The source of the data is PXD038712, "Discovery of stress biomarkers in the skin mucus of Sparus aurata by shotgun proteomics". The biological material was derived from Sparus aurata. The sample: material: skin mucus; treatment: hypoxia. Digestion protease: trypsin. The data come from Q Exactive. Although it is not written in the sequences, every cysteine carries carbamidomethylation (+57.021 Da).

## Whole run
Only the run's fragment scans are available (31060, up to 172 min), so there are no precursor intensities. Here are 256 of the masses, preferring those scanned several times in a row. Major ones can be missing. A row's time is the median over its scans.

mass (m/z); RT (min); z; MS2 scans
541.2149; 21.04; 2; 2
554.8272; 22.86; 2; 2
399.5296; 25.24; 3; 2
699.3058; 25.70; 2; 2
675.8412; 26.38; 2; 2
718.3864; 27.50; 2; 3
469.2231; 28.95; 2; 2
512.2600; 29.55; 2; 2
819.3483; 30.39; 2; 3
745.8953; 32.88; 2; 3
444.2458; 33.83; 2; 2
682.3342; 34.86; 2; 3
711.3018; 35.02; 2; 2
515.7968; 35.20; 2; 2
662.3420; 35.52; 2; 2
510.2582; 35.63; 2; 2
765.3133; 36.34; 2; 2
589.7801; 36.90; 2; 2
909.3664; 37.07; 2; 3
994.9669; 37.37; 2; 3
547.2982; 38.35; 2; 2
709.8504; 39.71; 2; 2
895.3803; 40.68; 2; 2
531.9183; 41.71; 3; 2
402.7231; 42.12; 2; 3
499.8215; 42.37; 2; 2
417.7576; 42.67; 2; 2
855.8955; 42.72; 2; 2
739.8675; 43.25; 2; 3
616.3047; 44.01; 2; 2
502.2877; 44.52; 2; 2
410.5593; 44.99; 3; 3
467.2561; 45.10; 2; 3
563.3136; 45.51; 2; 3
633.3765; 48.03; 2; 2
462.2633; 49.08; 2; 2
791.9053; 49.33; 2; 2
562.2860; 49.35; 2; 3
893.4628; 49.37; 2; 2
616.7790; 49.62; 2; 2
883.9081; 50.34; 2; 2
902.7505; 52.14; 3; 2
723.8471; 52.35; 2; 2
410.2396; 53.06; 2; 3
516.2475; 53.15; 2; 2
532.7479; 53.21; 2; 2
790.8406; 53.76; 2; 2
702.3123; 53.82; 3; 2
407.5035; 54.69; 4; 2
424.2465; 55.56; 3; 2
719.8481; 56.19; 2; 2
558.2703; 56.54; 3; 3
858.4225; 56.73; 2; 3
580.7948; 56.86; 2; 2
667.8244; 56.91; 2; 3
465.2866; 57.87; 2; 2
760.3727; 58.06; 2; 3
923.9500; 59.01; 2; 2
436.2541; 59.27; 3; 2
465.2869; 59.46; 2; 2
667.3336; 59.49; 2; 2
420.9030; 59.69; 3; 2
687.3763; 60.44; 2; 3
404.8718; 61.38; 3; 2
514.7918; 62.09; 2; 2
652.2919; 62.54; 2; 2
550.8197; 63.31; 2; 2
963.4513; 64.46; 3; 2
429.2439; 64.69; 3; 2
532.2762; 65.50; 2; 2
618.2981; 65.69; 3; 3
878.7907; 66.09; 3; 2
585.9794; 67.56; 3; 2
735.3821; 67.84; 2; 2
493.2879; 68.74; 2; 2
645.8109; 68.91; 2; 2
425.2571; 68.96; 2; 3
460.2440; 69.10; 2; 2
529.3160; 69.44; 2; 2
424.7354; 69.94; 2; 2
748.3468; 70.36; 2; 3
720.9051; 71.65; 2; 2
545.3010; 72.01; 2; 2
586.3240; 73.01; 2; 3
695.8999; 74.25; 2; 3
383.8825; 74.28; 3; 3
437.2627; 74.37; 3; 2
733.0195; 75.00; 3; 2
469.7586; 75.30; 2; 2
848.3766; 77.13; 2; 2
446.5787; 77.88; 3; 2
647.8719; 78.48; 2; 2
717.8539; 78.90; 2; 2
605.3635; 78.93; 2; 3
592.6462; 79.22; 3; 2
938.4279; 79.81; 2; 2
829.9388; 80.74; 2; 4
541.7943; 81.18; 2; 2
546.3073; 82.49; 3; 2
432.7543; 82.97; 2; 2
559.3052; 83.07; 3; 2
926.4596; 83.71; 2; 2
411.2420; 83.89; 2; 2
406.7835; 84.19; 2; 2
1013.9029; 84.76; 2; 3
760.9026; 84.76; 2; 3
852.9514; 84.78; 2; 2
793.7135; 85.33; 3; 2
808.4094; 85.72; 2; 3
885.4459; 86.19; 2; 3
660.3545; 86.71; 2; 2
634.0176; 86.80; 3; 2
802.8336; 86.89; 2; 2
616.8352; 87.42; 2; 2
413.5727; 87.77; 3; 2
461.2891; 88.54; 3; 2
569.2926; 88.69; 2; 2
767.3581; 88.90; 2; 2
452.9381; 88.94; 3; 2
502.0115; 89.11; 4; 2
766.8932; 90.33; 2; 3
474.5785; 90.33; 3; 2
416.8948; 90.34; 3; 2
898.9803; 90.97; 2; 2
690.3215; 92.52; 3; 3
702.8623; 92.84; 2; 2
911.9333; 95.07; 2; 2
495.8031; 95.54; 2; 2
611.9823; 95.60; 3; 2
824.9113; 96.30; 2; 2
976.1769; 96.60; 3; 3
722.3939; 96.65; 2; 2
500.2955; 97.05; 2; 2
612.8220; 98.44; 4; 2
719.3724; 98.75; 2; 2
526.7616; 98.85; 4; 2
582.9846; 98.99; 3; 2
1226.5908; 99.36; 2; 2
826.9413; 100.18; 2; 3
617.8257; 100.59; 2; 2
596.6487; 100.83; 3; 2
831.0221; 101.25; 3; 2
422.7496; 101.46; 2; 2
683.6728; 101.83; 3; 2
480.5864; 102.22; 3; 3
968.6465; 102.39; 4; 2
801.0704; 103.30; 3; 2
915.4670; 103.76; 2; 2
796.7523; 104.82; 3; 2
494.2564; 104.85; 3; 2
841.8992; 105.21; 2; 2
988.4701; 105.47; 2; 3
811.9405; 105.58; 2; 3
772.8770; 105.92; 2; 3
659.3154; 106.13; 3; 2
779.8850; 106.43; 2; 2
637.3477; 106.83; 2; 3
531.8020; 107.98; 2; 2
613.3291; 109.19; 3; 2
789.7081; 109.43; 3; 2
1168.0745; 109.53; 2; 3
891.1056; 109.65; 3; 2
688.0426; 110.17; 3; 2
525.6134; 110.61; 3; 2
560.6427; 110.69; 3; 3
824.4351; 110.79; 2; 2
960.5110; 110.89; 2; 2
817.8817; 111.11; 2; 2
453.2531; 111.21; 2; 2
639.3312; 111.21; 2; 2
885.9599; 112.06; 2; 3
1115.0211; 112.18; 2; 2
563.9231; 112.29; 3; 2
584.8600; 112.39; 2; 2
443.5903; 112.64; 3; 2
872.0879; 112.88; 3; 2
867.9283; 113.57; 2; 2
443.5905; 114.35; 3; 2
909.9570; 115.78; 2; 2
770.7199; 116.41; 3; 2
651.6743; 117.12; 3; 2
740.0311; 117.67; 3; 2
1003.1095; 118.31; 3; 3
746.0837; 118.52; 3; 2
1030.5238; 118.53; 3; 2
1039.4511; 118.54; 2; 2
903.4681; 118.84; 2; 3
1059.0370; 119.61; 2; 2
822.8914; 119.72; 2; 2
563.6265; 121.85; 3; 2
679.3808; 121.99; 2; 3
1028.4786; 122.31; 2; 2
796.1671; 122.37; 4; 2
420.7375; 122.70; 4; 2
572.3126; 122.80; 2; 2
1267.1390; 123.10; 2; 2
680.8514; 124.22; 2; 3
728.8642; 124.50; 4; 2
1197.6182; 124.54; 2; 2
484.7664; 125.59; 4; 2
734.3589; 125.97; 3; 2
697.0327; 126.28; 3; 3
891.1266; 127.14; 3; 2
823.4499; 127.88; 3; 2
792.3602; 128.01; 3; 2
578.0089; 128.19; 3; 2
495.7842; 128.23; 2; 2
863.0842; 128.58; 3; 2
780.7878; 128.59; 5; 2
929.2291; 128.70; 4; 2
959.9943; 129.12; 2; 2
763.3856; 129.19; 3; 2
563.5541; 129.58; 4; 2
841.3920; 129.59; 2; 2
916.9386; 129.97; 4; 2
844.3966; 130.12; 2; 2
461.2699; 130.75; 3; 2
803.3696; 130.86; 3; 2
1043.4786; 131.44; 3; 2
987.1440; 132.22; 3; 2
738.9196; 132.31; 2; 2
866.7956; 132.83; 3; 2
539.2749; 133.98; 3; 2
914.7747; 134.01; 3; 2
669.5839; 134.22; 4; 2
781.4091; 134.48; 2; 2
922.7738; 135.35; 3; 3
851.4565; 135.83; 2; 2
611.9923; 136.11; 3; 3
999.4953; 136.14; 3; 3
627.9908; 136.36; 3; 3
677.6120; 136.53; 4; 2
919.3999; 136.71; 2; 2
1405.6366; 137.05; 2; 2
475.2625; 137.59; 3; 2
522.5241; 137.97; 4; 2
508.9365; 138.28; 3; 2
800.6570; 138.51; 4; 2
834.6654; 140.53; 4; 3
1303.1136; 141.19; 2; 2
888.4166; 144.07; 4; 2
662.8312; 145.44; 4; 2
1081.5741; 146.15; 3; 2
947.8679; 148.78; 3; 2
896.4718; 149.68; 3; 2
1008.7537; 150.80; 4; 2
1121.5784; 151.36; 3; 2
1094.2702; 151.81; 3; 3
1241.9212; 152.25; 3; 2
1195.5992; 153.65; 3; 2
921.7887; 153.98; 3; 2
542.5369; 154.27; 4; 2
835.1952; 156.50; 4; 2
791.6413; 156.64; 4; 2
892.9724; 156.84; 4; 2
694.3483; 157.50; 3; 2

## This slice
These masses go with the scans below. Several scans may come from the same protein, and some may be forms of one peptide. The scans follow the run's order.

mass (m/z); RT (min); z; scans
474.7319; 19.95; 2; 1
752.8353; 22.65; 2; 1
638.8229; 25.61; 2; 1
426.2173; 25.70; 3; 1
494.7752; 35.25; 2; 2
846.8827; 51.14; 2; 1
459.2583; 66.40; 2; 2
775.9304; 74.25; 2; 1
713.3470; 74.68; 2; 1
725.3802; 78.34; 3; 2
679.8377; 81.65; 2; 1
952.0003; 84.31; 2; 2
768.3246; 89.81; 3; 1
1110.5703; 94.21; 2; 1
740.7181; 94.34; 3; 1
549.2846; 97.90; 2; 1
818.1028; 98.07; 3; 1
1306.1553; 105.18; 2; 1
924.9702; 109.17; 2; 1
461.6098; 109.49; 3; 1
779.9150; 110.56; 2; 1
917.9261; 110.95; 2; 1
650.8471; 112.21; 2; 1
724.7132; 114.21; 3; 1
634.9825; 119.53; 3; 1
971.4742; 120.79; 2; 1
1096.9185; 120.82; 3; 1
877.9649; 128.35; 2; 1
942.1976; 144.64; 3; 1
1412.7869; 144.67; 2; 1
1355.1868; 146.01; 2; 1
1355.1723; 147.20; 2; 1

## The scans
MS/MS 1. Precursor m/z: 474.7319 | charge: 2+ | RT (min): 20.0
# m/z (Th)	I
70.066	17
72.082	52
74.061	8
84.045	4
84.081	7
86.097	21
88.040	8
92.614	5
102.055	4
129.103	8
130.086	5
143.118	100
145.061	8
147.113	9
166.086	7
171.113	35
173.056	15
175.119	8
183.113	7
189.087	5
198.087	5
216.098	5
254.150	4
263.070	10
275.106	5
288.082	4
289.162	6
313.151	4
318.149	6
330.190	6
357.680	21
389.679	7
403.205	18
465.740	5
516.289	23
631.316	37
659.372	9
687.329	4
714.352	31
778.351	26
Matched peaks: 175.119 -> y1 +R; 289.162 -> y2 +N; 403.205 -> y3 +N; 516.289 -> y4 +L; 631.316 -> y5 +D; 778.351 -> y6 +M(ox); 389.679 -> y6++; 171.113 -> b2 +AV; 318.149 -> b3 +M(ox); 714.352 -> y6-CH4SO; 357.680 -> y6-CH4SO++; 254.150 -> b3-CH4SO; 143.118 -> a2; 263.070 -> int(M(ox)D); 72.082 -> immonium V; 86.097 -> immonium L/I; 88.040 -> immonium D
Match: AVM(ox)DLNNR (prob. 99%)
Source protein: U2 small nuclear RNA auxiliary factor 1 (U2AF1, A0A671W024)

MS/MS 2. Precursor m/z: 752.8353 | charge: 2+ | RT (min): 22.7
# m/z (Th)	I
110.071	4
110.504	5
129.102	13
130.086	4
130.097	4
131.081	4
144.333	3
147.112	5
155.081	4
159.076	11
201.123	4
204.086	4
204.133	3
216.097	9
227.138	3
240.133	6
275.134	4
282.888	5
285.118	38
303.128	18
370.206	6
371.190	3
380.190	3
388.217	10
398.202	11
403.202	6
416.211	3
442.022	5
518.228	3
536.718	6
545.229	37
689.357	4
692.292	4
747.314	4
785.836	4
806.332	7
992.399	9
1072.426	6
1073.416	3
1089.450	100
Matched peaks: 403.202 -> y3 +NNR; 518.228 -> y4 +D; 692.292 -> y6 +SS; 806.332 -> y7 +N; 992.399 -> y9 +GE; 1089.450 -> y10 +P; 545.229 -> y10++; 159.076 -> b2 +SA; 216.097 -> b3 +G; 303.128 -> b4 +S; 416.211 -> b5 +I; 1072.426 -> y10-NH3; 536.718 -> y10-NH3++; 285.118 -> b4-H2O; 398.202 -> b5-H2O; 131.081 -> a2; 275.134 -> a4; 388.217 -> a5; 155.081 -> int(PG); 201.123 -> int(SI)
Match: SAGSIPGENSSDNNR (prob. 99%)
Source protein: REL proto-oncogene, NF-kB subunit (REL, A0A671VLY6)

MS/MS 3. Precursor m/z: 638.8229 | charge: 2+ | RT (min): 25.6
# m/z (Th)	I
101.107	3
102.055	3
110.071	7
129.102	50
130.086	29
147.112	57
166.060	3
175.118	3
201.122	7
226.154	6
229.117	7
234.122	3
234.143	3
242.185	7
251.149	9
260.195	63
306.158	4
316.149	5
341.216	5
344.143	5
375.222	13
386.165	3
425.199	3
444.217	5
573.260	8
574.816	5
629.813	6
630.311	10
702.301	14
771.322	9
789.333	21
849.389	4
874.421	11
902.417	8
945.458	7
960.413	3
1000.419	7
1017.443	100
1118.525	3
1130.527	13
Matched peaks: 147.112 -> y1 +K; 260.195 -> y2 +L; 375.222 -> y3 +D; 444.217 -> b4; 573.260 -> b5 +E; 702.301 -> b6 +E; 789.333 -> b7 +S; 902.417 -> b8 +I; 1017.443 -> b9 +D; 1130.527 -> b10 +L; 129.102 -> y1-H2O; 130.086 -> y1-NH3; 242.185 -> y2-H2O; 771.322 -> b7-H2O; 386.165 -> b7-H2O++; 1000.419 -> b9-NH3; 874.421 -> a8; 629.813 -> precursor-H2O++; 630.311 -> precursor-NH3++; 201.122 -> int(SI); 229.117 -> int(ID); 316.149 -> int(SID); 101.107 -> immonium K; 102.055 -> immonium E
Match: RASEEESIDLK (prob. 99%)
Source protein: Actin-related protein 2/3 complex subunit (zgc:86896, A0A671UDP1)

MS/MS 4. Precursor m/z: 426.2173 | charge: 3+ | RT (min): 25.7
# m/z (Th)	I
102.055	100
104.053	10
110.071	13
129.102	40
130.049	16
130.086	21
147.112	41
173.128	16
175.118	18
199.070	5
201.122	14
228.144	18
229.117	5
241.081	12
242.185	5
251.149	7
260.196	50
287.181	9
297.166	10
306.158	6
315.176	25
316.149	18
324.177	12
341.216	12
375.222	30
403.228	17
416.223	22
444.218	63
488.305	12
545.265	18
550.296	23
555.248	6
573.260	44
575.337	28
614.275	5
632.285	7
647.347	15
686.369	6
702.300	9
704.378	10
The same neutral mass as scan 3, in a different charge state and at about the same time. Shared peaks include scan 3's b4, b5, b6, y1, y2 and y3.
Matched peaks: 147.112 -> y1 +K; 260.196 -> y2 +L; 375.222 -> y3 +D; 488.305 -> y4 +I; 575.337 -> y5 +S; 704.378 -> y6 +E; 228.144 -> b2 +RA; 315.176 -> b3 +S; 444.218 -> b4 +E; 573.260 -> b5 +E; 702.300 -> b6 +E; 129.102 -> y1-H2O; 130.086 -> y1-NH3; 242.185 -> y2-H2O; 686.369 -> y6-H2O; 297.166 -> b3-H2O; 555.248 -> b5-H2O; 287.181 -> a3; 416.223 -> a4; 545.265 -> a5; 173.128 -> int(SI-CO); 201.122 -> int(SI); 229.117 -> int(ID); 316.149 -> int(SID); 102.055 -> immonium E
Match: RASEEESIDLK (prob. 99%)
Source protein: Actin-related protein 2/3 complex subunit (zgc:86896, A0A671UDP1)

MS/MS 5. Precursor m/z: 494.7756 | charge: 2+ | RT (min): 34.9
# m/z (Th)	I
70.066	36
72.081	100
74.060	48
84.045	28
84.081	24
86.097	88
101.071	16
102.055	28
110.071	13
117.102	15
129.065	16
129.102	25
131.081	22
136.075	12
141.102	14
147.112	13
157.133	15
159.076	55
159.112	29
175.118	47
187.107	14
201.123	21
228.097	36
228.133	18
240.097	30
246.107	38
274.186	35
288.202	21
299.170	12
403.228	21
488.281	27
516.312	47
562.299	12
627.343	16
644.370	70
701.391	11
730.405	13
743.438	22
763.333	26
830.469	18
Matched peaks: 175.118 -> y1 +R; 274.186 -> y2 +V; 403.228 -> y3 +E; 516.312 -> y4 +L; 644.370 -> y5 +Q; 743.438 -> y6 +V; 830.469 -> y7 +S; 159.076 -> b2 +TG; 246.107 -> b3 +S; 627.343 -> y5-NH3; 228.097 -> b3-H2O; 74.060 -> a1; 131.081 -> a2; 159.112 -> int(SV-CO); 187.107 -> int(SV); 228.133 -> int(VQ); 72.081 -> immonium V; 84.045 -> immonium E-H2O; 86.097 -> immonium L/I; 101.071 -> immonium Q; 102.055 -> immonium E
Match: TGSVQLEVR (prob. 99%)
Source protein: Fatty acid synthase (FASN, A0A671VHI6)

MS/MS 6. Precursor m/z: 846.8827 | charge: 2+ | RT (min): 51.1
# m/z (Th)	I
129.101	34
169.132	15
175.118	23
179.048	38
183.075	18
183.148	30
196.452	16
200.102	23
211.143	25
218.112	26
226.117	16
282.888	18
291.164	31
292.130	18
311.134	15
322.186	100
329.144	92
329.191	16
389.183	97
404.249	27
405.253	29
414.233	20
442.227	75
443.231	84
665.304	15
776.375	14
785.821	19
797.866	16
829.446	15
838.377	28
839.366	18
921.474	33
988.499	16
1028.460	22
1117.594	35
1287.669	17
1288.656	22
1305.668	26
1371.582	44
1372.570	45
Matched peaks: 175.118 -> y1 +R; 322.186 -> y2 +F; 665.304 -> y5 +PMD; 1028.460 -> b9; 1371.582 -> b12 +PMD; 838.377 -> precursor-NH3++
Match: RPSDQEVSEPMDFR (prob. 60%)
Source protein: REL proto-oncogene, NF-kB subunit (REL, A0A671VLY6), if the peptide is right

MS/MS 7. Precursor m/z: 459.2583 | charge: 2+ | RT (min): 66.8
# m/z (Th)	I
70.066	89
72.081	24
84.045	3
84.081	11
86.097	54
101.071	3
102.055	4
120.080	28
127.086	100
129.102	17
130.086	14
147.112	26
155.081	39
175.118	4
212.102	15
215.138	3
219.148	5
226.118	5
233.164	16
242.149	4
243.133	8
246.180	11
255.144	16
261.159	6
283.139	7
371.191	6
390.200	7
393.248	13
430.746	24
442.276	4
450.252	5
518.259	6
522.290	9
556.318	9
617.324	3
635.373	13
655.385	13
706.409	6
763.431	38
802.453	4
Matched peaks: 147.112 -> y1 +K; 246.180 -> y2 +V; 393.248 -> y3 +F; 522.290 -> y4 +E; 635.373 -> y5 +L; 706.409 -> y6 +A; 763.431 -> y7 +G; 430.746 -> y8++ +P; 155.081 -> b2 +GP; 212.102 -> b3 +G; 283.139 -> b4 +A; 129.102 -> y1-H2O; 130.086 -> y1-NH3; 127.086 -> a2; 255.144 -> a4; 450.252 -> precursor-H2O++; 215.138 -> int(LE-CO); 226.118 -> int(PGA); 242.149 -> int(GAL); 243.133 -> int(LE); 371.191 -> int(GALE); 390.200 -> int(LEF); 70.066 -> immonium P; 72.081 -> immonium V; 84.045 -> immonium E-H2O; 84.081 -> immonium K-NH3; 86.097 -> immonium L/I; 102.055 -> immonium E; 120.080 -> immonium F
Match: GPGALEFVK (prob. 99%)
Source protein: Actin-related protein 2/3 complex subunit (zgc:86896, A0A671UDP1)

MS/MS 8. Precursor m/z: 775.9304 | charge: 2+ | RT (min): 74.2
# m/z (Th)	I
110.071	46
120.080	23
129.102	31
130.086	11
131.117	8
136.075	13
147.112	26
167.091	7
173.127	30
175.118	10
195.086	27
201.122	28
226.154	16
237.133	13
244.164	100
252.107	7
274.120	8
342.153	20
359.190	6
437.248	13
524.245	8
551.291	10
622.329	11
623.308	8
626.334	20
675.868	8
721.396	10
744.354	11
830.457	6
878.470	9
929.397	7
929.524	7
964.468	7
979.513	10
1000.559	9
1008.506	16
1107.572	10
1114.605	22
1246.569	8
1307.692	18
Matched peaks: 147.112 -> y1 +K; 244.164 -> y2 +P; 359.190 -> y3 +D; 830.457 -> y8; 929.524 -> y9 +V; 1000.559 -> y10 +A; 1114.605 -> y11 +N; 626.334 -> y12++ +H; 675.868 -> y13++ +V; 201.122 -> b2 +TV; 437.248 -> b4 +VH; 551.291 -> b5 +N; 622.329 -> b6 +A; 721.396 -> b7 +V; 1307.692 -> b13; 129.102 -> y1-H2O; 130.086 -> y1-NH3; 226.154 -> y2-H2O; 173.127 -> a2; 237.133 -> int(VH); 252.107 -> int(HN); 110.071 -> immonium H
Match: TVVHNAVTSLGLDPK (prob. 99%)
Source protein: Uncharacterized protein (myo9b, A0A671YW49)

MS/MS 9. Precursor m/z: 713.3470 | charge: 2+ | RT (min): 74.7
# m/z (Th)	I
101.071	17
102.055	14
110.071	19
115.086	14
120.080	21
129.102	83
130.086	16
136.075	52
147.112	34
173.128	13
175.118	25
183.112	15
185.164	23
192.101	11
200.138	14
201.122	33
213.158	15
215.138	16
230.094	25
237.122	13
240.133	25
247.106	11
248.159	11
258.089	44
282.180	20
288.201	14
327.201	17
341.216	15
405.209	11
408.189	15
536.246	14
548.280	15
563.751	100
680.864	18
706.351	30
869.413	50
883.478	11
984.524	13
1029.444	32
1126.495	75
Matched peaks: 147.112 -> y1 +K; 248.159 -> y2 +T; 408.189 -> y3 +C; 536.246 -> y4 +Q; 706.351 -> y6 +GL; 869.413 -> y7 +Y; 1029.444 -> y8 +C; 1126.495 -> y9 +P; 563.751 -> y9++; 201.122 -> b2 +LS; 129.102 -> y1-H2O; 130.086 -> y1-NH3; 183.112 -> b2-H2O; 282.180 -> b3-H2O; 173.128 -> a2; 230.094 -> int(PC-CO); 258.089 -> int(PC); 101.071 -> immonium Q; 136.075 -> immonium Y
Match: LSVPCYGLQCTK (prob. 99%)
Source protein: Fatty acid synthase (FASN, A0A671VHI6)

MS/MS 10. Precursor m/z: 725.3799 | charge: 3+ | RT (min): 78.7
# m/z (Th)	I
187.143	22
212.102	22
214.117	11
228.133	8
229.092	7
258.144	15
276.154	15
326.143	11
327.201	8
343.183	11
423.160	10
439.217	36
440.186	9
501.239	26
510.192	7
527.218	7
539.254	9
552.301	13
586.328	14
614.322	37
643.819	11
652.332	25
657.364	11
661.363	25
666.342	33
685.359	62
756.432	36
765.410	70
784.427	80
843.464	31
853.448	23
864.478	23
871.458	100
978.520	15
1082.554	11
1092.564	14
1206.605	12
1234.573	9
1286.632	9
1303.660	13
Matched peaks: 276.154 -> y2 +EK; 439.217 -> y3 +Y; 552.301 -> y4 +I; 666.342 -> y5 +N; 765.410 -> y6 +V; 864.478 -> y7 +V; 978.520 -> y8 +N; 1092.564 -> y9 +N; 1206.605 -> y10 +N; 1303.660 -> y11 +P; 652.332 -> y11++; 501.239 -> b4; 614.322 -> b5 +I; 685.359 -> b6 +A; 343.183 -> b6++; 784.427 -> b7 +V; 871.458 -> b8 +S; 1082.554 -> b10 +PN; 258.144 -> y2-H2O; 1286.632 -> y11-NH3; 643.819 -> y11-NH3++; 853.448 -> b8-H2O; 586.328 -> a5; 657.364 -> a6; 756.432 -> a7; 843.464 -> a8; 212.102 -> int(PN); 214.117 -> int(NV); 228.133 -> int(NI); 229.092 -> int(NN); 326.143 -> int(PNN); 327.201 -> int(VNI); 440.186 -> int(PNNN); 539.254 -> int(PNNNV)
Match: DRTQIAVSPNNNVVNIYEK (prob. 99%)
Source protein: Actin-related protein 2/3 complex subunit (zgc:86896, A0A671UDP1)

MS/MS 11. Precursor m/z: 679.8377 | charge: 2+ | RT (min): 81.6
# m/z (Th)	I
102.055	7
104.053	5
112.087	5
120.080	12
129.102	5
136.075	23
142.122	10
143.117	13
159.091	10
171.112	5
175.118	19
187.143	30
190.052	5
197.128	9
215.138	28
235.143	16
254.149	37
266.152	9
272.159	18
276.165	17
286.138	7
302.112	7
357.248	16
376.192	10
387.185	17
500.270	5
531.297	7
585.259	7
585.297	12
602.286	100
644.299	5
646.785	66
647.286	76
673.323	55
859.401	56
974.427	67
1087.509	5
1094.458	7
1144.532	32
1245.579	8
Matched peaks: 175.118 -> y1 +R; 376.192 -> y3 +SN; 602.286 -> y5 +PE; 673.323 -> y6 +A; 859.401 -> y7 +W; 974.427 -> y8 +D; 1087.509 -> y9 +I; 1144.532 -> y10 +G; 1245.579 -> y11 +T; 215.138 -> b2 +IT; 272.159 -> b3 +G; 500.270 -> b5 +ID; 585.259 -> y5-NH3; 197.128 -> b2-H2O; 254.149 -> b3-H2O; 187.143 -> a2; 143.117 -> int(GI-CO); 171.112 -> int(GI); 286.138 -> int(GID); 302.112 -> int(DW); 387.185 -> int(TGID); 102.055 -> immonium E; 112.087 -> immonium R-NH3; 159.091 -> immonium W
Match: ITGIDWAPESNR (prob. 99%)
Source protein: Actin-related protein 2/3 complex subunit (zgc:86896, A0A671UDP1)

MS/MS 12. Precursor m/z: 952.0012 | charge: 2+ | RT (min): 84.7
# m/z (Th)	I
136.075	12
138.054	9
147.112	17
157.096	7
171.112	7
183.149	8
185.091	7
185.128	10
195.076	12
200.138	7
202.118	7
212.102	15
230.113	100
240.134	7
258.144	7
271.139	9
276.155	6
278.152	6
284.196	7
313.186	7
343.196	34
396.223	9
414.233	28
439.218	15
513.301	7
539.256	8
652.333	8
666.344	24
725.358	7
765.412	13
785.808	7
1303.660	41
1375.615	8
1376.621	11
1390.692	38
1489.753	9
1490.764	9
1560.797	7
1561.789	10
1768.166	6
Relative to scan 10, the neutral mass is about 271.13 Da lighter. Shared peaks include scan 10's y2, y3, y5, y6, y11 and y11++. Shifted by that mass: scan 10's b4 to 230.113 (b2 here), b5 to 343.196 (b3 here), b6 to 414.233 (b4 here), b7 to 513.301 (b5 here).
Matched peaks: 147.112 -> y1 +K; 276.155 -> y2 +E; 439.218 -> y3 +Y; 666.344 -> y5 +NI; 765.412 -> y6 +V; 1303.660 -> y11; 652.333 -> y11++; 1390.692 -> y12 +S; 1489.753 -> y13 +V; 1560.797 -> y14 +A; 230.113 -> b2 +TQ; 343.196 -> b3 +I; 414.233 -> b4 +A; 513.301 -> b5 +V; 258.144 -> y2-H2O; 212.102 -> b2-H2O; 396.223 -> b4-H2O; 202.118 -> a2; 157.096 -> int(SP-CO); 171.112 -> int(AV); 185.091 -> int(SP); 185.128 -> int(IA); 284.196 -> int(IAV); 313.186 -> int(QIA); 539.256 -> int(PNNNV); 136.075 -> immonium Y; 1490.764 -> y13 13C; 1561.789 -> y14 13C
Match: TQIAVSPNNNVVNIYEK (prob. 99%)
Source protein: Actin-related protein 2/3 complex subunit (zgc:86896, A0A671UDP1)

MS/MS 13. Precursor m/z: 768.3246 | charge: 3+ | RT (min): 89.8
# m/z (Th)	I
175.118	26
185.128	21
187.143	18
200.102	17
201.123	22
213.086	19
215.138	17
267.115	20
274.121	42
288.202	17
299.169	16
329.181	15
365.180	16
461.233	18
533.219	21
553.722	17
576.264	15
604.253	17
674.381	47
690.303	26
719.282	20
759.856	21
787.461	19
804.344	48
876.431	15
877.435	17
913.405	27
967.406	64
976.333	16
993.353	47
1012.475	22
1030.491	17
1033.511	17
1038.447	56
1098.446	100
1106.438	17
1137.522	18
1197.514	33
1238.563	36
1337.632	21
Matched peaks: 461.233 -> y4; 576.264 -> y5 +D; 690.303 -> y6 +N; 804.344 -> y7 +N; 967.406 -> y8 +Y; 1098.446 -> y9 +M; 1197.514 -> y10 +V; 274.121 -> b2 +LC; 533.219 -> b4 +MQ; 604.253 -> b5 +A; 719.282 -> b6 +D; 993.353 -> b8 +CN; 1106.438 -> b9 +L; 201.123 -> y2-NH3; 329.181 -> y3-NH3; 976.333 -> b8-NH3
Match: LCMQADCNLVMYNNDDQAK (prob. 99%)
Source protein: Lectin-like (LOC115570441, A0A671XZN5)
Probable second peptide in the scan: QAVTVSYFYDSTR [z=2] - 175.118 -> y1; 200.102 -> b2; 299.169 -> b3; 1038.447 -> y8; 1137.522 -> y9; 1238.563 -> y10; 1337.632 -> y11

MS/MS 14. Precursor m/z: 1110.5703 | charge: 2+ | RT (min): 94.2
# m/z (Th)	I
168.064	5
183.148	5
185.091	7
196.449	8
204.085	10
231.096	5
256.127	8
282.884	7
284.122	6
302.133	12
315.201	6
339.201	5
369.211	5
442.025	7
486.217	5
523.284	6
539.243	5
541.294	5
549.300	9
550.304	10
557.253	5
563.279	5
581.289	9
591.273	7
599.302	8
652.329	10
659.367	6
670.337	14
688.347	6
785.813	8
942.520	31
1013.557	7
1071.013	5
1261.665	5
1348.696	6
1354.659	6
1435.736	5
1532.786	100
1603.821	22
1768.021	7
Matched peaks: 315.201 -> y3 +PAK; 659.367 -> y7; 942.520 -> y10 +PSV; 1013.557 -> y11 +A; 1261.665 -> y13 +TF; 1348.696 -> y14 +S; 1435.736 -> y15 +S; 1532.786 -> y16 +P; 1603.821 -> y17 +A; 688.347 -> b7; 185.091 -> b2-H2O; 256.127 -> b3-H2O; 486.217 -> b5-H2O; 599.302 -> b6-H2O; 670.337 -> b7-H2O; 231.096 -> int(ET); 284.122 -> int(TAE-H2O); 302.133 -> int(TAE); 369.211 -> int(LAPS); 541.294 -> int(PSVSVA); 591.273 -> int(PSSTFA)
Match: TTAETLAPSSTFAPSVSVASPAK (prob. 90%)
Source protein: Host cell factor 1 (hcfc1a, A0A671W5X0)

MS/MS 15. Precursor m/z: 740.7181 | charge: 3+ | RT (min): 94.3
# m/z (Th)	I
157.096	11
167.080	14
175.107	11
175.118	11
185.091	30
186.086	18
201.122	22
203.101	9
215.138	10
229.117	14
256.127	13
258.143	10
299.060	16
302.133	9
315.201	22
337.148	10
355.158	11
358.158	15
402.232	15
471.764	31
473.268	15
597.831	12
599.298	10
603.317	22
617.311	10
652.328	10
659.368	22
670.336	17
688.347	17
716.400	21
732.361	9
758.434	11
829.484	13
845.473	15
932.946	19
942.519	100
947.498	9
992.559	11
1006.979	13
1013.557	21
Same neutral mass as scan 14, in a different charge state and at about the same time. Shared peaks include scan 14's b7, y3, y7, y10 and y11.
Matched peaks: 315.201 -> y3 +PAK; 402.232 -> y4 +S; 473.268 -> y5 +A; 659.368 -> y7 +SV; 758.434 -> y8 +V; 845.473 -> y9 +S; 942.519 -> y10 +P; 471.764 -> y10++; 1013.557 -> y11 +A; 203.101 -> b2 +TT; 617.311 -> b6; 688.347 -> b7 +A; 201.122 -> y2-NH3; 185.091 -> b2-H2O; 256.127 -> b3-H2O; 599.298 -> b6-H2O; 670.336 -> b7-H2O; 175.107 -> a2; 215.138 -> int(TL); 258.143 -> int(SVA); 302.133 -> int(TAE)
Match: TTAETLAPSSTFAPSVSVASPAK (prob. 99%)
Source protein: Host cell factor 1 (hcfc1a, A0A671W5X0)

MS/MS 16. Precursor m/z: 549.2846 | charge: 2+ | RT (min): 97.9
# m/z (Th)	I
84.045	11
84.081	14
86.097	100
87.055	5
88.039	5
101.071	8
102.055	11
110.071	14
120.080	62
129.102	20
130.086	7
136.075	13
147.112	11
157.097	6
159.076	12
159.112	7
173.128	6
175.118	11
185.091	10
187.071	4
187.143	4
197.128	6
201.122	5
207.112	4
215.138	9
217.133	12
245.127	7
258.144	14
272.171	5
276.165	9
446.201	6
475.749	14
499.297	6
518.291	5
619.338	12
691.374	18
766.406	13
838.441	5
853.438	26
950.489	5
Matched peaks: 175.118 -> y1 +R; 276.165 -> y2 +T; 518.291 -> y4 +LE; 619.338 -> y5 +T; 766.406 -> y6 +F; 853.438 -> y7 +S; 950.489 -> y8 +P; 475.749 -> y8++; 245.127 -> b2 +FP; 217.133 -> a2; 157.097 -> int(PS-CO); 185.091 -> int(PS); 187.143 -> int(TL-CO); 197.128 -> int(TL-H2O); 215.138 -> int(TL); 84.045 -> immonium E-H2O; 86.097 -> immonium L/I; 102.055 -> immonium E; 120.080 -> immonium F
Match: FPSFTLETR (prob. 99%)
Source protein: Desmocollin 2 like (DSC2, A0A671Y5D2)

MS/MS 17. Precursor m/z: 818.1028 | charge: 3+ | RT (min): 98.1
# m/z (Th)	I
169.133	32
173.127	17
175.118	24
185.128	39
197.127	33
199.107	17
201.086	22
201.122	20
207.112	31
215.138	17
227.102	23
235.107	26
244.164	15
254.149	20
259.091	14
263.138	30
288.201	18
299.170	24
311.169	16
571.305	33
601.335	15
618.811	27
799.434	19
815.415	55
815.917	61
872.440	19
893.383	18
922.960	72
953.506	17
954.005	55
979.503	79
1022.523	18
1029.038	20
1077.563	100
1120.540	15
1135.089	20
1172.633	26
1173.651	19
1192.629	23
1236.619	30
Matched peaks: 175.118 -> y1 +R; 288.201 -> y2 +L; 571.305 -> y10++; 815.415 -> y14++; 872.440 -> y15++ +N; 922.960 -> y16++ +T; 979.503 -> y17++ +I; 1029.038 -> y18++ +V; 1077.563 -> y19++ +P; 185.128 -> b2 +AL; 299.170 -> b3 +N; 169.133 -> int(PV-CO); 197.127 -> int(PV); 201.086 -> int(AE); 215.138 -> int(IT); 311.169 -> int(NPV); 815.917 -> y14++ 13C
Match: ALNPVITNPIYDNRAPNTAELR (prob. 90%)
Source protein: REL proto-oncogene, NF-kB subunit (REL, A0A671VLY6)

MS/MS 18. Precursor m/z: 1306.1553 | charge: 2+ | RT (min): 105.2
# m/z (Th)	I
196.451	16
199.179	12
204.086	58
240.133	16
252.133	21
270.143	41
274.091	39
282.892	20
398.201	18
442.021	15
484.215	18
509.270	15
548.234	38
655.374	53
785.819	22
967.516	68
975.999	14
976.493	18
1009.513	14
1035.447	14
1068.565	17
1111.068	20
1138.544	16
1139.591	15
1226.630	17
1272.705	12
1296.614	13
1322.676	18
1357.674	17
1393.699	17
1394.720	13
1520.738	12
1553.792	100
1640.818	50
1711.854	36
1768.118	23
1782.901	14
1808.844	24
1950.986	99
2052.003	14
Matched peaks: 655.374 -> y6; 967.516 -> y9 +PSQ; 1068.565 -> y10 +T; 1139.591 -> y11 +A; 1226.630 -> y12 +S; 1357.674 -> y13 +M; 1553.792 -> y15 +PV; 1640.818 -> y16 +S; 1711.854 -> y17 +A; 1782.901 -> y18 +A; 1950.986 -> y20 +PA; 975.999 -> y20++; 240.133 -> int(PAA); 252.133 -> int(PAT-H2O); 270.143 -> int(PAT); 398.201 -> int(PAAAS); 509.270 -> int(PLNSP); 976.493 -> y20++ 13C
Match: YDIPATPAAASPVMSATPSQPLNSPK (prob. 90%)
Source protein: Host cell factor 1 (hcfc1a, A0A671W5X0)

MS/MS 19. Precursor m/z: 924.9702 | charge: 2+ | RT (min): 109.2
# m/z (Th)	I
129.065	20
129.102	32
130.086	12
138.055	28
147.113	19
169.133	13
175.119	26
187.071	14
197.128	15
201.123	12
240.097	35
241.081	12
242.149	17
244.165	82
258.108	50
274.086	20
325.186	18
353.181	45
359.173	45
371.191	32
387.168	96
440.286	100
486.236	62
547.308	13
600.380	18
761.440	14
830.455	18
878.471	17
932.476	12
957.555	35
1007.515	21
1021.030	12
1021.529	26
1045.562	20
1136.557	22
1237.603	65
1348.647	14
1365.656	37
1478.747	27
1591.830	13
Matched peaks: 175.119 -> y1 +R; 600.380 -> y5; 878.471 -> y7 +YD; 1007.515 -> y8 +E; 1136.557 -> y9 +E; 1237.603 -> y10 +T; 1365.656 -> y11 +Q; 1478.747 -> y12 +L; 1591.830 -> y13 +L; 258.108 -> b2 +EQ; 371.191 -> b3 +L; 240.097 -> b2-H2O; 241.081 -> b2-NH3; 353.181 -> b3-H2O
Match: EQLLQTEEYDLNVVR (prob. 99%)
Source protein: REL proto-oncogene, NF-kB subunit (REL, A0A671VLY6)

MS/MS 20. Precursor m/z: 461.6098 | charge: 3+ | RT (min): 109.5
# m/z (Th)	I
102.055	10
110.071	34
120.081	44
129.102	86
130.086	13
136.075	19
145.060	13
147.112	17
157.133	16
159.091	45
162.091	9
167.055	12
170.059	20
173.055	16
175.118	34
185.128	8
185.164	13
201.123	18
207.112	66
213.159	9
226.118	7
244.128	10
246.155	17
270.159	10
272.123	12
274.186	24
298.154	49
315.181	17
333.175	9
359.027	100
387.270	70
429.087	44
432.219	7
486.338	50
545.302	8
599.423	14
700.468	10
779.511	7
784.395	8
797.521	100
Matched peaks: 175.118 -> y1 +R; 274.186 -> y2 +V; 387.270 -> y3 +L; 486.338 -> y4 +V; 599.423 -> y5 +L; 700.468 -> y6 +T; 797.521 -> y7 +P; 173.055 -> b2 +DG; 272.123 -> b3 +V; 784.395 -> b7; 779.511 -> y7-H2O; 333.175 -> b6-H2O++; 145.060 -> a2; 244.128 -> a3; 159.091 -> immonium W
Match: DGVWKPTLVLVR (prob. 99%)
Source protein: Actin-related protein 2/3 complex subunit (zgc:86896, A0A671UDP1)

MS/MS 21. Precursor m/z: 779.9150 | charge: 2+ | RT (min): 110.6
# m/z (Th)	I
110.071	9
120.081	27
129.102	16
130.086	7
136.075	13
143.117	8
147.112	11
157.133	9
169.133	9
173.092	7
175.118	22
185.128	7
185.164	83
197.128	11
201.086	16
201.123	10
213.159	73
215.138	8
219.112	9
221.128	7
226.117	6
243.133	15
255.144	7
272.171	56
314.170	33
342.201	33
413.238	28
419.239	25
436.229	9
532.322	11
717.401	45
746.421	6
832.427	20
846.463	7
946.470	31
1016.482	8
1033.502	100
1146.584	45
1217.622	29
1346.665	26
Matched peaks: 175.118 -> y1 +R; 272.171 -> y2 +P; 419.239 -> y3 +F; 532.322 -> y4 +L; 717.401 -> y6 +GQ; 832.427 -> y7 +D; 946.470 -> y8 +N; 1033.502 -> y9 +S; 1146.584 -> y10 +L; 1217.622 -> y11 +A; 1346.665 -> y12 +E; 213.159 -> b2 +VL; 342.201 -> b3 +E; 413.238 -> b4 +A; 255.144 -> y2-NH3; 1016.482 -> y9-NH3; 185.164 -> a2; 157.133 -> int(AL-CO); 173.092 -> int(EA-CO); 185.128 -> int(AL); 201.086 -> int(EA); 201.123 -> int(LS); 215.138 -> int(LE-CO); 243.133 -> int(LE); 314.170 -> int(LEA); 120.081 -> immonium F
Match: VLEALSNDGQLFPR (prob. 99%)
Source protein: Fatty acid synthase (FASN, A0A671VHI6)

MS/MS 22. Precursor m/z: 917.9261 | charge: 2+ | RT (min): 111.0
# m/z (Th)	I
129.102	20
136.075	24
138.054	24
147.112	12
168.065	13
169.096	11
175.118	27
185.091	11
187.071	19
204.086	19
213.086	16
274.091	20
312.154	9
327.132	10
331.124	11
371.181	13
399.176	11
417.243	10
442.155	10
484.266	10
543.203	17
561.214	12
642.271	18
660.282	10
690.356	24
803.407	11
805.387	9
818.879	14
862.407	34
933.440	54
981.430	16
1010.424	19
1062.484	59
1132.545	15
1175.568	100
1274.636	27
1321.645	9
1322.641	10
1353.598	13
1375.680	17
Matched peaks: 175.118 -> y1 +R; 417.243 -> y3 +LE; 690.356 -> y5 +CI; 805.387 -> y6 +D; 862.407 -> y7 +G; 933.440 -> y8 +A; 1062.484 -> y9 +E; 1175.568 -> y10 +L; 1274.636 -> y11 +V; 1375.680 -> y12 +T; 331.124 -> b4; 561.214 -> b6 +ET; 660.282 -> b7 +V; 442.155 -> b5-H2O; 543.203 -> b6-H2O; 642.271 -> b7-H2O; 187.071 -> int(GE)
Match: SGGEETVLEAGDCILER (prob. 99%)
Source protein: Uncharacterized protein (myo9b, A0A671YW49)

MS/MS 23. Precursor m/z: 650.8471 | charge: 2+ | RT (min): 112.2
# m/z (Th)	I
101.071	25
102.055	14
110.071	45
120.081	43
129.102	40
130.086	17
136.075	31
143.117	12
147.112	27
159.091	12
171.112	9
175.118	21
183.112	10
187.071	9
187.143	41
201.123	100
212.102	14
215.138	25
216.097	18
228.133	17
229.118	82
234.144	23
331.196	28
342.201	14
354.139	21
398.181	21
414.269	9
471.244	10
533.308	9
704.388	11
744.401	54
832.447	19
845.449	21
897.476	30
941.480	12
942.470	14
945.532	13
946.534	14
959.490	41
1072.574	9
Matched peaks: 147.112 -> y1 +K; 234.144 -> y2 +S; 533.308 -> y4 +WI; 744.401 -> y6 +PN; 845.449 -> y7 +T; 959.490 -> y8 +N; 1072.574 -> y9 +I; 229.118 -> b2 +DL; 342.201 -> b3 +I; 129.102 -> y1-H2O; 130.086 -> y1-NH3; 941.480 -> y8-H2O; 942.470 -> y8-NH3; 471.244 -> y8-H2O++; 201.123 -> a2; 212.102 -> int(PN); 216.097 -> int(NT); 228.133 -> int(IN); 398.181 -> int(PNW); 159.091 -> immonium W
Match: DLINTPNWISK (prob. 99%)
Source protein: Desmocollin 2 like (DSC2, A0A671Y5D2)

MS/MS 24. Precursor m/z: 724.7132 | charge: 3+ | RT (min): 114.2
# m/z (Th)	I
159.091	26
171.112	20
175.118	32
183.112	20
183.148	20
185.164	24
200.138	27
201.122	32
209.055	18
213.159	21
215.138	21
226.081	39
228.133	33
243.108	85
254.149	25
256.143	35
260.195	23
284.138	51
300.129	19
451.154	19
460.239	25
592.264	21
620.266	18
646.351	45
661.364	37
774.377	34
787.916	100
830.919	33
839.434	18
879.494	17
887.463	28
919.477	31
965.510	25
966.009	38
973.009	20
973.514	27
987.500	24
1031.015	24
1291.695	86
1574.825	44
Matched peaks: 260.195 -> y2 +LK; 1291.695 -> y11; 646.351 -> y11++; 1574.825 -> y13 +PW; 787.916 -> y13++; 965.510 -> y17++; 243.108 -> b2 +NQ; 300.129 -> b3 +G; 226.081 -> b2-NH3; 159.091 -> immonium W; 966.009 -> y17++ 13C
Match: NQGANIPWPASNRYETLLK (prob. 90%)
Source protein: Cytoplasmic FMR1-interacting protein (CYFIP1, A0A671VVB8)

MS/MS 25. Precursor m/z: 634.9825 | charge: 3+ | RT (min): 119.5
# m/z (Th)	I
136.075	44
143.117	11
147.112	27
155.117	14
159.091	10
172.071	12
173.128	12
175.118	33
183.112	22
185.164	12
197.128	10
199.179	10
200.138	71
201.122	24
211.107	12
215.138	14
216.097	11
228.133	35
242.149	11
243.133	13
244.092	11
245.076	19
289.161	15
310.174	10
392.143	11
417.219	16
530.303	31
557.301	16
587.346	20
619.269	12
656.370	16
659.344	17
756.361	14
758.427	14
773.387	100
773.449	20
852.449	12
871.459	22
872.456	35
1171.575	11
Matched peaks: 175.118 -> y1 +R; 289.161 -> y2 +N; 417.219 -> y3 +Q; 530.303 -> y4 +L; 659.344 -> y5 +E; 773.387 -> y6 +N; 872.456 -> y7 +V; 1171.575 -> y10 +GNQ; 228.133 -> b2 +NL; 619.269 -> b5 +DEF; 756.361 -> y6-NH3; 211.107 -> b2-NH3; 200.138 -> a2; 172.071 -> int(GN); 215.138 -> int(EL-CO); 216.097 -> int(NE-CO); 242.149 -> int(LQ); 243.133 -> int(EL); 244.092 -> int(NE); 245.076 -> int(DE); 392.143 -> int(DEF)
Match: NLDEFLGNQVNELQNR (prob. 99%)
Source protein: Uncharacterized protein (myo9b, A0A671YW49)

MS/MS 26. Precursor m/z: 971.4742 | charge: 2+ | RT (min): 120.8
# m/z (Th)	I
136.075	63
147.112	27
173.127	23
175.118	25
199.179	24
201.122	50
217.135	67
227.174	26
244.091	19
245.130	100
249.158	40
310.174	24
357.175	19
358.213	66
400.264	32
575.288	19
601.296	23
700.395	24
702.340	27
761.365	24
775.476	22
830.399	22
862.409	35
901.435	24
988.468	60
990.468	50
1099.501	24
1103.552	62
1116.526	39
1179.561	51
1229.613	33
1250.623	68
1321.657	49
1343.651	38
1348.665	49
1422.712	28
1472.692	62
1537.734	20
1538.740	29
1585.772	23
Matched peaks: 175.118 -> y1 +R; 575.288 -> y5; 761.365 -> y6 +W; 862.409 -> y7 +T; 990.468 -> y8 +Q; 1103.552 -> y9 +L; 1250.623 -> y10 +F; 1321.657 -> y11 +A; 1422.712 -> y12 +T; 1537.734 -> y13 +D; 249.158 -> a2; 357.175 -> int(LQD); 136.075 -> immonium Y; 1538.740 -> y13 13C
Match: YLQDTAFLQTWQTNGR (prob. 99%)
Source protein: Desmocollin 2 like (DSC2, A0A671Y5D2)

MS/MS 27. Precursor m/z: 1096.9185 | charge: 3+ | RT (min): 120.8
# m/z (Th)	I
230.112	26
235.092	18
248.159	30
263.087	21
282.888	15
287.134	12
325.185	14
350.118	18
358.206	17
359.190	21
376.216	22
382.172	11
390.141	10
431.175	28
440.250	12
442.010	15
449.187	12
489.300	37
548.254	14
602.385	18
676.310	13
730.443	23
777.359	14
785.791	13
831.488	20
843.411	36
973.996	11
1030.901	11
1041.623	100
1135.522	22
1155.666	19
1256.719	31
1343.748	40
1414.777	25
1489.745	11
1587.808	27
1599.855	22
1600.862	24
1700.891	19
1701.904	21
Matched peaks: 248.159 -> y2 +TK; 376.216 -> y3 +Q; 489.300 -> y4 +I; 602.385 -> y5 +I; 730.443 -> y6 +Q; 831.488 -> y7 +T; 1041.623 -> y9 +PL; 1155.666 -> y10 +N; 1256.719 -> y11 +T; 1343.748 -> y12 +S; 1414.777 -> y13 +A; 1599.855 -> y15 +GQ; 1700.891 -> y16 +T; 263.087 -> b2 +MM; 350.118 -> b3 +S; 449.187 -> b4 +V; 548.254 -> b5 +V; 676.310 -> b6 +Q; 777.359 -> b7 +T; 1587.808 -> b15; 358.206 -> y3-H2O; 359.190 -> y3-NH3; 431.175 -> b4-H2O; 235.092 -> a2; 230.112 -> int(QT); 287.134 -> int(TGQ); 325.185 -> int(PVQ); 440.250 -> int(PLTQ); 1600.862 -> y15 13C; 1701.904 -> y16 13C
Match: MMSVVQTKPVQTSAVTGQASTNPLTQIIQTK at M+1 (prob. 95%)
Source protein: Host cell factor 1 (hcfc1a, A0A671W5X0)

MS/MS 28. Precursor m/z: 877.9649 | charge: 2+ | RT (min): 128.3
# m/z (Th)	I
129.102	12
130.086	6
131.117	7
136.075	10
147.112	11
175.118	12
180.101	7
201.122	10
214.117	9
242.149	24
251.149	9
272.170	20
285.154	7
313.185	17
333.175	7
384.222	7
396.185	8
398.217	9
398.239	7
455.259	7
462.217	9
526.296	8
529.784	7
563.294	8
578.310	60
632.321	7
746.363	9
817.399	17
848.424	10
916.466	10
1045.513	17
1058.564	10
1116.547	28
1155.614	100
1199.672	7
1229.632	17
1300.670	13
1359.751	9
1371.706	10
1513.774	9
Matched peaks: 147.112 -> y1 +K; 333.175 -> y3 +GE; 462.217 -> y4 +E; 632.321 -> y6 +GI; 746.363 -> y7 +N; 817.399 -> y8 +A; 916.466 -> y9 +V; 1045.513 -> y10 +E; 1116.547 -> y11 +A; 1229.632 -> y12 +L; 1300.670 -> y13 +A; 1371.706 -> y14 +A; 1513.774 -> y16 +AA; 242.149 -> b2 +LQ; 313.185 -> b3 +A; 384.222 -> b4 +A; 455.259 -> b5 +A; 526.296 -> b6 +A; 129.102 -> y1-H2O; 130.086 -> y1-NH3; 214.117 -> int(AAA); 285.154 -> int(VAN)
Match: LQAAAALAEVANGIEGEK (prob. 99%)
Source protein: Host cell factor 1 (hcfc1a, A0A671W5X0)
Probable second peptide in the scan: GDEEGIPPIAVDMSGLR [z=2] - 175.118 -> y1; 563.294 -> y5; 848.424 -> y8; 1058.564 -> y10; 1155.614 -> y11

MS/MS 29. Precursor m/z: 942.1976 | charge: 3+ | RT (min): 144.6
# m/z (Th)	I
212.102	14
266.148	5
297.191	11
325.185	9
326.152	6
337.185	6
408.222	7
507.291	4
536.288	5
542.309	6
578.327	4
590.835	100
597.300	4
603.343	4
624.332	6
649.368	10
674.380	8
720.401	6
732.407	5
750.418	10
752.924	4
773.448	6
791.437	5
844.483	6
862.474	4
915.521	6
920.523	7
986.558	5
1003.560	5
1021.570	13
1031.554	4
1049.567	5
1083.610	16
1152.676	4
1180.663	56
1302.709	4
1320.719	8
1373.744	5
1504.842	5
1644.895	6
Matched peaks: 603.343 -> y7; 674.380 -> y8 +A; 773.448 -> y9 +V; 844.483 -> y10 +A; 915.521 -> y11 +A; 986.558 -> y12 +A; 1083.610 -> y13 +P; 542.309 -> y13++; 1180.663 -> y14 +P; 590.835 -> y14++; 1504.842 -> y18; 752.924 -> y18++; 597.300 -> b6; 920.523 -> b9 +PLL; 1021.570 -> b10 +T; 1320.719 -> b13 +PTT; 1644.895 -> b17; 1003.560 -> b10-H2O; 1302.709 -> b13-H2O; 212.102 -> int(PGG); 266.148 -> int(PPA); 325.185 -> int(PGGL); 326.152 -> int(PPM); 337.185 -> int(PPAA); 408.222 -> int(PPAAA); 507.291 -> int(PPAAAV); 536.288 -> int(PPMPL); 649.368 -> int(PPMPLL)
Match: AVTPPMPLLTPTTPGGLPPAAAVAAAAATAK (prob. 90%)
Source protein: Poly-U binding splicing factor b (PUF60, A0A671XYB3)

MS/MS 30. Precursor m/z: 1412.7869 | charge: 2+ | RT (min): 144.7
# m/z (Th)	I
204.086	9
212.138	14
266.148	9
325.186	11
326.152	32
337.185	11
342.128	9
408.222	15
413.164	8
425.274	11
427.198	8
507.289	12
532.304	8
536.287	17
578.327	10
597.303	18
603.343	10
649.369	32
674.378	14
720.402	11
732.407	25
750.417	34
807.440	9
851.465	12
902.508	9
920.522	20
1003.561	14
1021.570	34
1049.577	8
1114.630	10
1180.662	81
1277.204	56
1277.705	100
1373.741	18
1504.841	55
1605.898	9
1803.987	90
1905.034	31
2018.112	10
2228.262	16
Same neutral mass as scan 29, at another charge and at about the same time. Shared peaks include that scan's b6, b9, b10, y7, y8, y14 and y18.
Matched peaks: 532.304 -> y6; 603.343 -> y7 +A; 674.378 -> y8 +A; 1180.662 -> y14; 1504.841 -> y18; 1605.898 -> y19 +T; 1803.987 -> y21 +PT; 1905.034 -> y22 +T; 2018.112 -> y23 +L; 2228.262 -> y25 +PL; 1114.630 -> y25++; 1277.204 -> y28++ +PPM; 597.303 -> b6; 807.440 -> b8 +PL; 920.522 -> b9 +L; 1021.570 -> b10 +T; 1003.561 -> b10-H2O; 266.148 -> int(PPA); 325.186 -> int(PGGL); 326.152 -> int(PPM); 337.185 -> int(PPAA); 408.222 -> int(PPAAA); 425.274 -> int(PLLT); 427.198 -> int(TPPM); 507.289 -> int(PPAAAV); 536.287 -> int(PPMPL); 649.369 -> int(PPMPLL); 1277.705 -> y28++ 13C
Match: AVTPPMPLLTPTTPGGLPPAAAVAAAAATAK (prob. 90%)
Source protein: Poly-U binding splicing factor b (PUF60, A0A671XYB3)

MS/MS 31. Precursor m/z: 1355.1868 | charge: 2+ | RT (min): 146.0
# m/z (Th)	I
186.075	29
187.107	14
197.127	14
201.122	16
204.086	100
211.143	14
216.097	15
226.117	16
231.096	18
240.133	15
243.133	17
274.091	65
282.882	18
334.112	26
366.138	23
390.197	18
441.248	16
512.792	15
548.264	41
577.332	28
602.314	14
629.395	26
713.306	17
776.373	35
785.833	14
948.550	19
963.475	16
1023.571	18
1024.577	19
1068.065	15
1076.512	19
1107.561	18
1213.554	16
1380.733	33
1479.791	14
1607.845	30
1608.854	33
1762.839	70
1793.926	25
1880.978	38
Matched peaks: 629.395 -> y5; 1380.733 -> y12; 1479.791 -> y13 +V; 1607.845 -> y15 +GA; 1793.926 -> y16 +W; 1880.978 -> y17 +S; 713.306 -> b7-NH3; 1213.554 -> b12-NH3; 1608.854 -> y15 13C
Match: ANTNSLEVSWGAVSTADTYLLQLQK (prob. 90%)
Source protein: Host cell factor 1 (hcfc1a, A0A671W5X0)

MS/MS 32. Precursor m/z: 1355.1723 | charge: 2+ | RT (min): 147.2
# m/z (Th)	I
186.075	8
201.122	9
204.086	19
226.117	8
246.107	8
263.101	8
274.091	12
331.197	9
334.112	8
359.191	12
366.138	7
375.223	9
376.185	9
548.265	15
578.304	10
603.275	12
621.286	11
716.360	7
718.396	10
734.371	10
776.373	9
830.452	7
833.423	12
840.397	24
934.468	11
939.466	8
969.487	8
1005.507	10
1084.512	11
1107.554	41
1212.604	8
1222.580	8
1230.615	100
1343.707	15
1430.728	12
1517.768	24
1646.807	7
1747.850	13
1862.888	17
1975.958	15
Matched peaks: 375.223 -> y3 +LDK; 718.396 -> y6 +ETL; 833.423 -> y7 +D; 934.468 -> y8 +T; 1005.507 -> y9 +A; 1230.615 -> y11 +PQ; 1343.707 -> y12 +L; 1430.728 -> y13 +S; 1517.768 -> y14 +S; 1646.807 -> y15 +E; 1747.850 -> y16 +T; 1862.888 -> y17 +D; 1975.958 -> y18 +L; 246.107 -> b3 +STG; 359.191 -> b4 +I; 621.286 -> b6 +FD; 734.371 -> b7 +L; 1212.604 -> y11-H2O; 603.275 -> b6-H2O; 716.360 -> b7-H2O; 331.197 -> a4; 201.122 -> int(SL); 226.117 -> int(PQ); 263.101 -> int(FD); 376.185 -> int(IFD)
Match: STGIFDLLDTESSLPQATDETLLDK (prob. 99%)
Source protein: Uncharacterized protein (myo9b, A0A671YW49)

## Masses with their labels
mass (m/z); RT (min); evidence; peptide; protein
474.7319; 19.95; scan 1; AVM(ox)DLNNR; U2AF1
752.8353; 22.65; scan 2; SAGSIPGENSSDNNR; REL
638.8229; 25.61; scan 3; RASEEESIDLK; Actin-related protein 2/3 complex subunit (A0A671UDP1)
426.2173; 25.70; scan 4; RASEEESIDLK; Actin-related protein 2/3 complex subunit (A0A671UDP1)
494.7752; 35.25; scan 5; TGSVQLEVR; FASN
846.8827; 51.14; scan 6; RPSDQEVSEPMDFR (uncertain); REL, if the peptide is right
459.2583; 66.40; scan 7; GPGALEFVK; Actin-related protein 2/3 complex subunit (A0A671UDP1)
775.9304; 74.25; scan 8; TVVHNAVTSLGLDPK; myo9b
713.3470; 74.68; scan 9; LSVPCYGLQCTK; FASN
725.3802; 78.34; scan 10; DRTQIAVSPNNNVVNIYEK; Actin-related protein 2/3 complex subunit (A0A671UDP1)
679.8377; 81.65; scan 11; ITGIDWAPESNR; Actin-related protein 2/3 complex subunit (A0A671UDP1)
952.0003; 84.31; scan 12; TQIAVSPNNNVVNIYEK; Actin-related protein 2/3 complex subunit (A0A671UDP1)
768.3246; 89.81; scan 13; LCMQADCNLVMYNNDDQAK; Lectin-like (A0A671XZN5)
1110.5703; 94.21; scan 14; TTAETLAPSSTFAPSVSVASPAK; hcfc1a
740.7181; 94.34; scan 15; TTAETLAPSSTFAPSVSVASPAK; hcfc1a
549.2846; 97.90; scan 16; FPSFTLETR; DSC2
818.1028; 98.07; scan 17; ALNPVITNPIYDNRAPNTAELR; REL
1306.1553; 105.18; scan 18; YDIPATPAAASPVMSATPSQPLNSPK; hcfc1a
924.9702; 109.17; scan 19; EQLLQTEEYDLNVVR; REL
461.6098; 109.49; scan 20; DGVWKPTLVLVR; Actin-related protein 2/3 complex subunit (A0A671UDP1)
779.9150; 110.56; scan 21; VLEALSNDGQLFPR; FASN
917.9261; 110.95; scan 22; SGGEETVLEAGDCILER; myo9b
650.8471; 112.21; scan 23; DLINTPNWISK; DSC2
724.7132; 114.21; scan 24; NQGANIPWPASNRYETLLK; CYFIP1
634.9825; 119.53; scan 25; NLDEFLGNQVNELQNR; myo9b
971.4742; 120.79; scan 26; YLQDTAFLQTWQTNGR; DSC2
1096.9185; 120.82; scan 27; MMSVVQTKPVQTSAVTGQASTNPLTQIIQTK at M+1; hcfc1a
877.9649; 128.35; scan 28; LQAAAALAEVANGIEGEK; hcfc1a
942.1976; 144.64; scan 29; AVTPPMPLLTPTTPGGLPPAAAVAAAAATAK; PUF60
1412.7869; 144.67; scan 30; AVTPPMPLLTPTTPGGLPPAAAVAAAAATAK; PUF60
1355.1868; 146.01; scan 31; ANTNSLEVSWGAVSTADTYLLQLQK; hcfc1a
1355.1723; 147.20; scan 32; STGIFDLLDTESSLPQATDETLLDK; myo9b

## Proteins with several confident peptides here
- Scans 2, 17 and 19: 3 peptides of REL proto-oncogene, NF-kB subunit (REL, A0A671VLY6). These scans cover residues 42-56, 146-160 and 177-198 of its 642 residues. Scan 6 may belong here too.
- Scans 3, 4, 7, 10, 11, 12 and 20: 6 peptides of Actin-related protein 2/3 complex subunit (zgc:86896, A0A671UDP1). These scans cover residues 19-37, 55-66, 83-94, 274-282 and 307-317 of its 358 residues.
- Scans 5, 9 and 21: 3 peptides of Fatty acid synthase (FASN, A0A671VHI6). These scans cover residues 907-915, 1228-1241 and 2249-2260 of its 2493 residues.
- Scans 8, 22, 25 and 32: 4 peptides of Uncharacterized protein (myo9b, A0A671YW49). These scans cover residues 45-59, 70-86, 563-587 and 1205-1220 of its 1713 residues.
- Scans 14, 15, 18, 27, 28 and 31: 5 peptides of Host cell factor 1 (hcfc1a, A0A671W5X0). These scans cover residues 376-426, 635-665 and 1432-1472 of its 1711 residues.
- Scans 16, 23 and 26: 3 peptides of Desmocollin 2 like (DSC2, A0A671Y5D2). These scans cover residues 196-204, 368-378 and 813-828 of its 897 residues.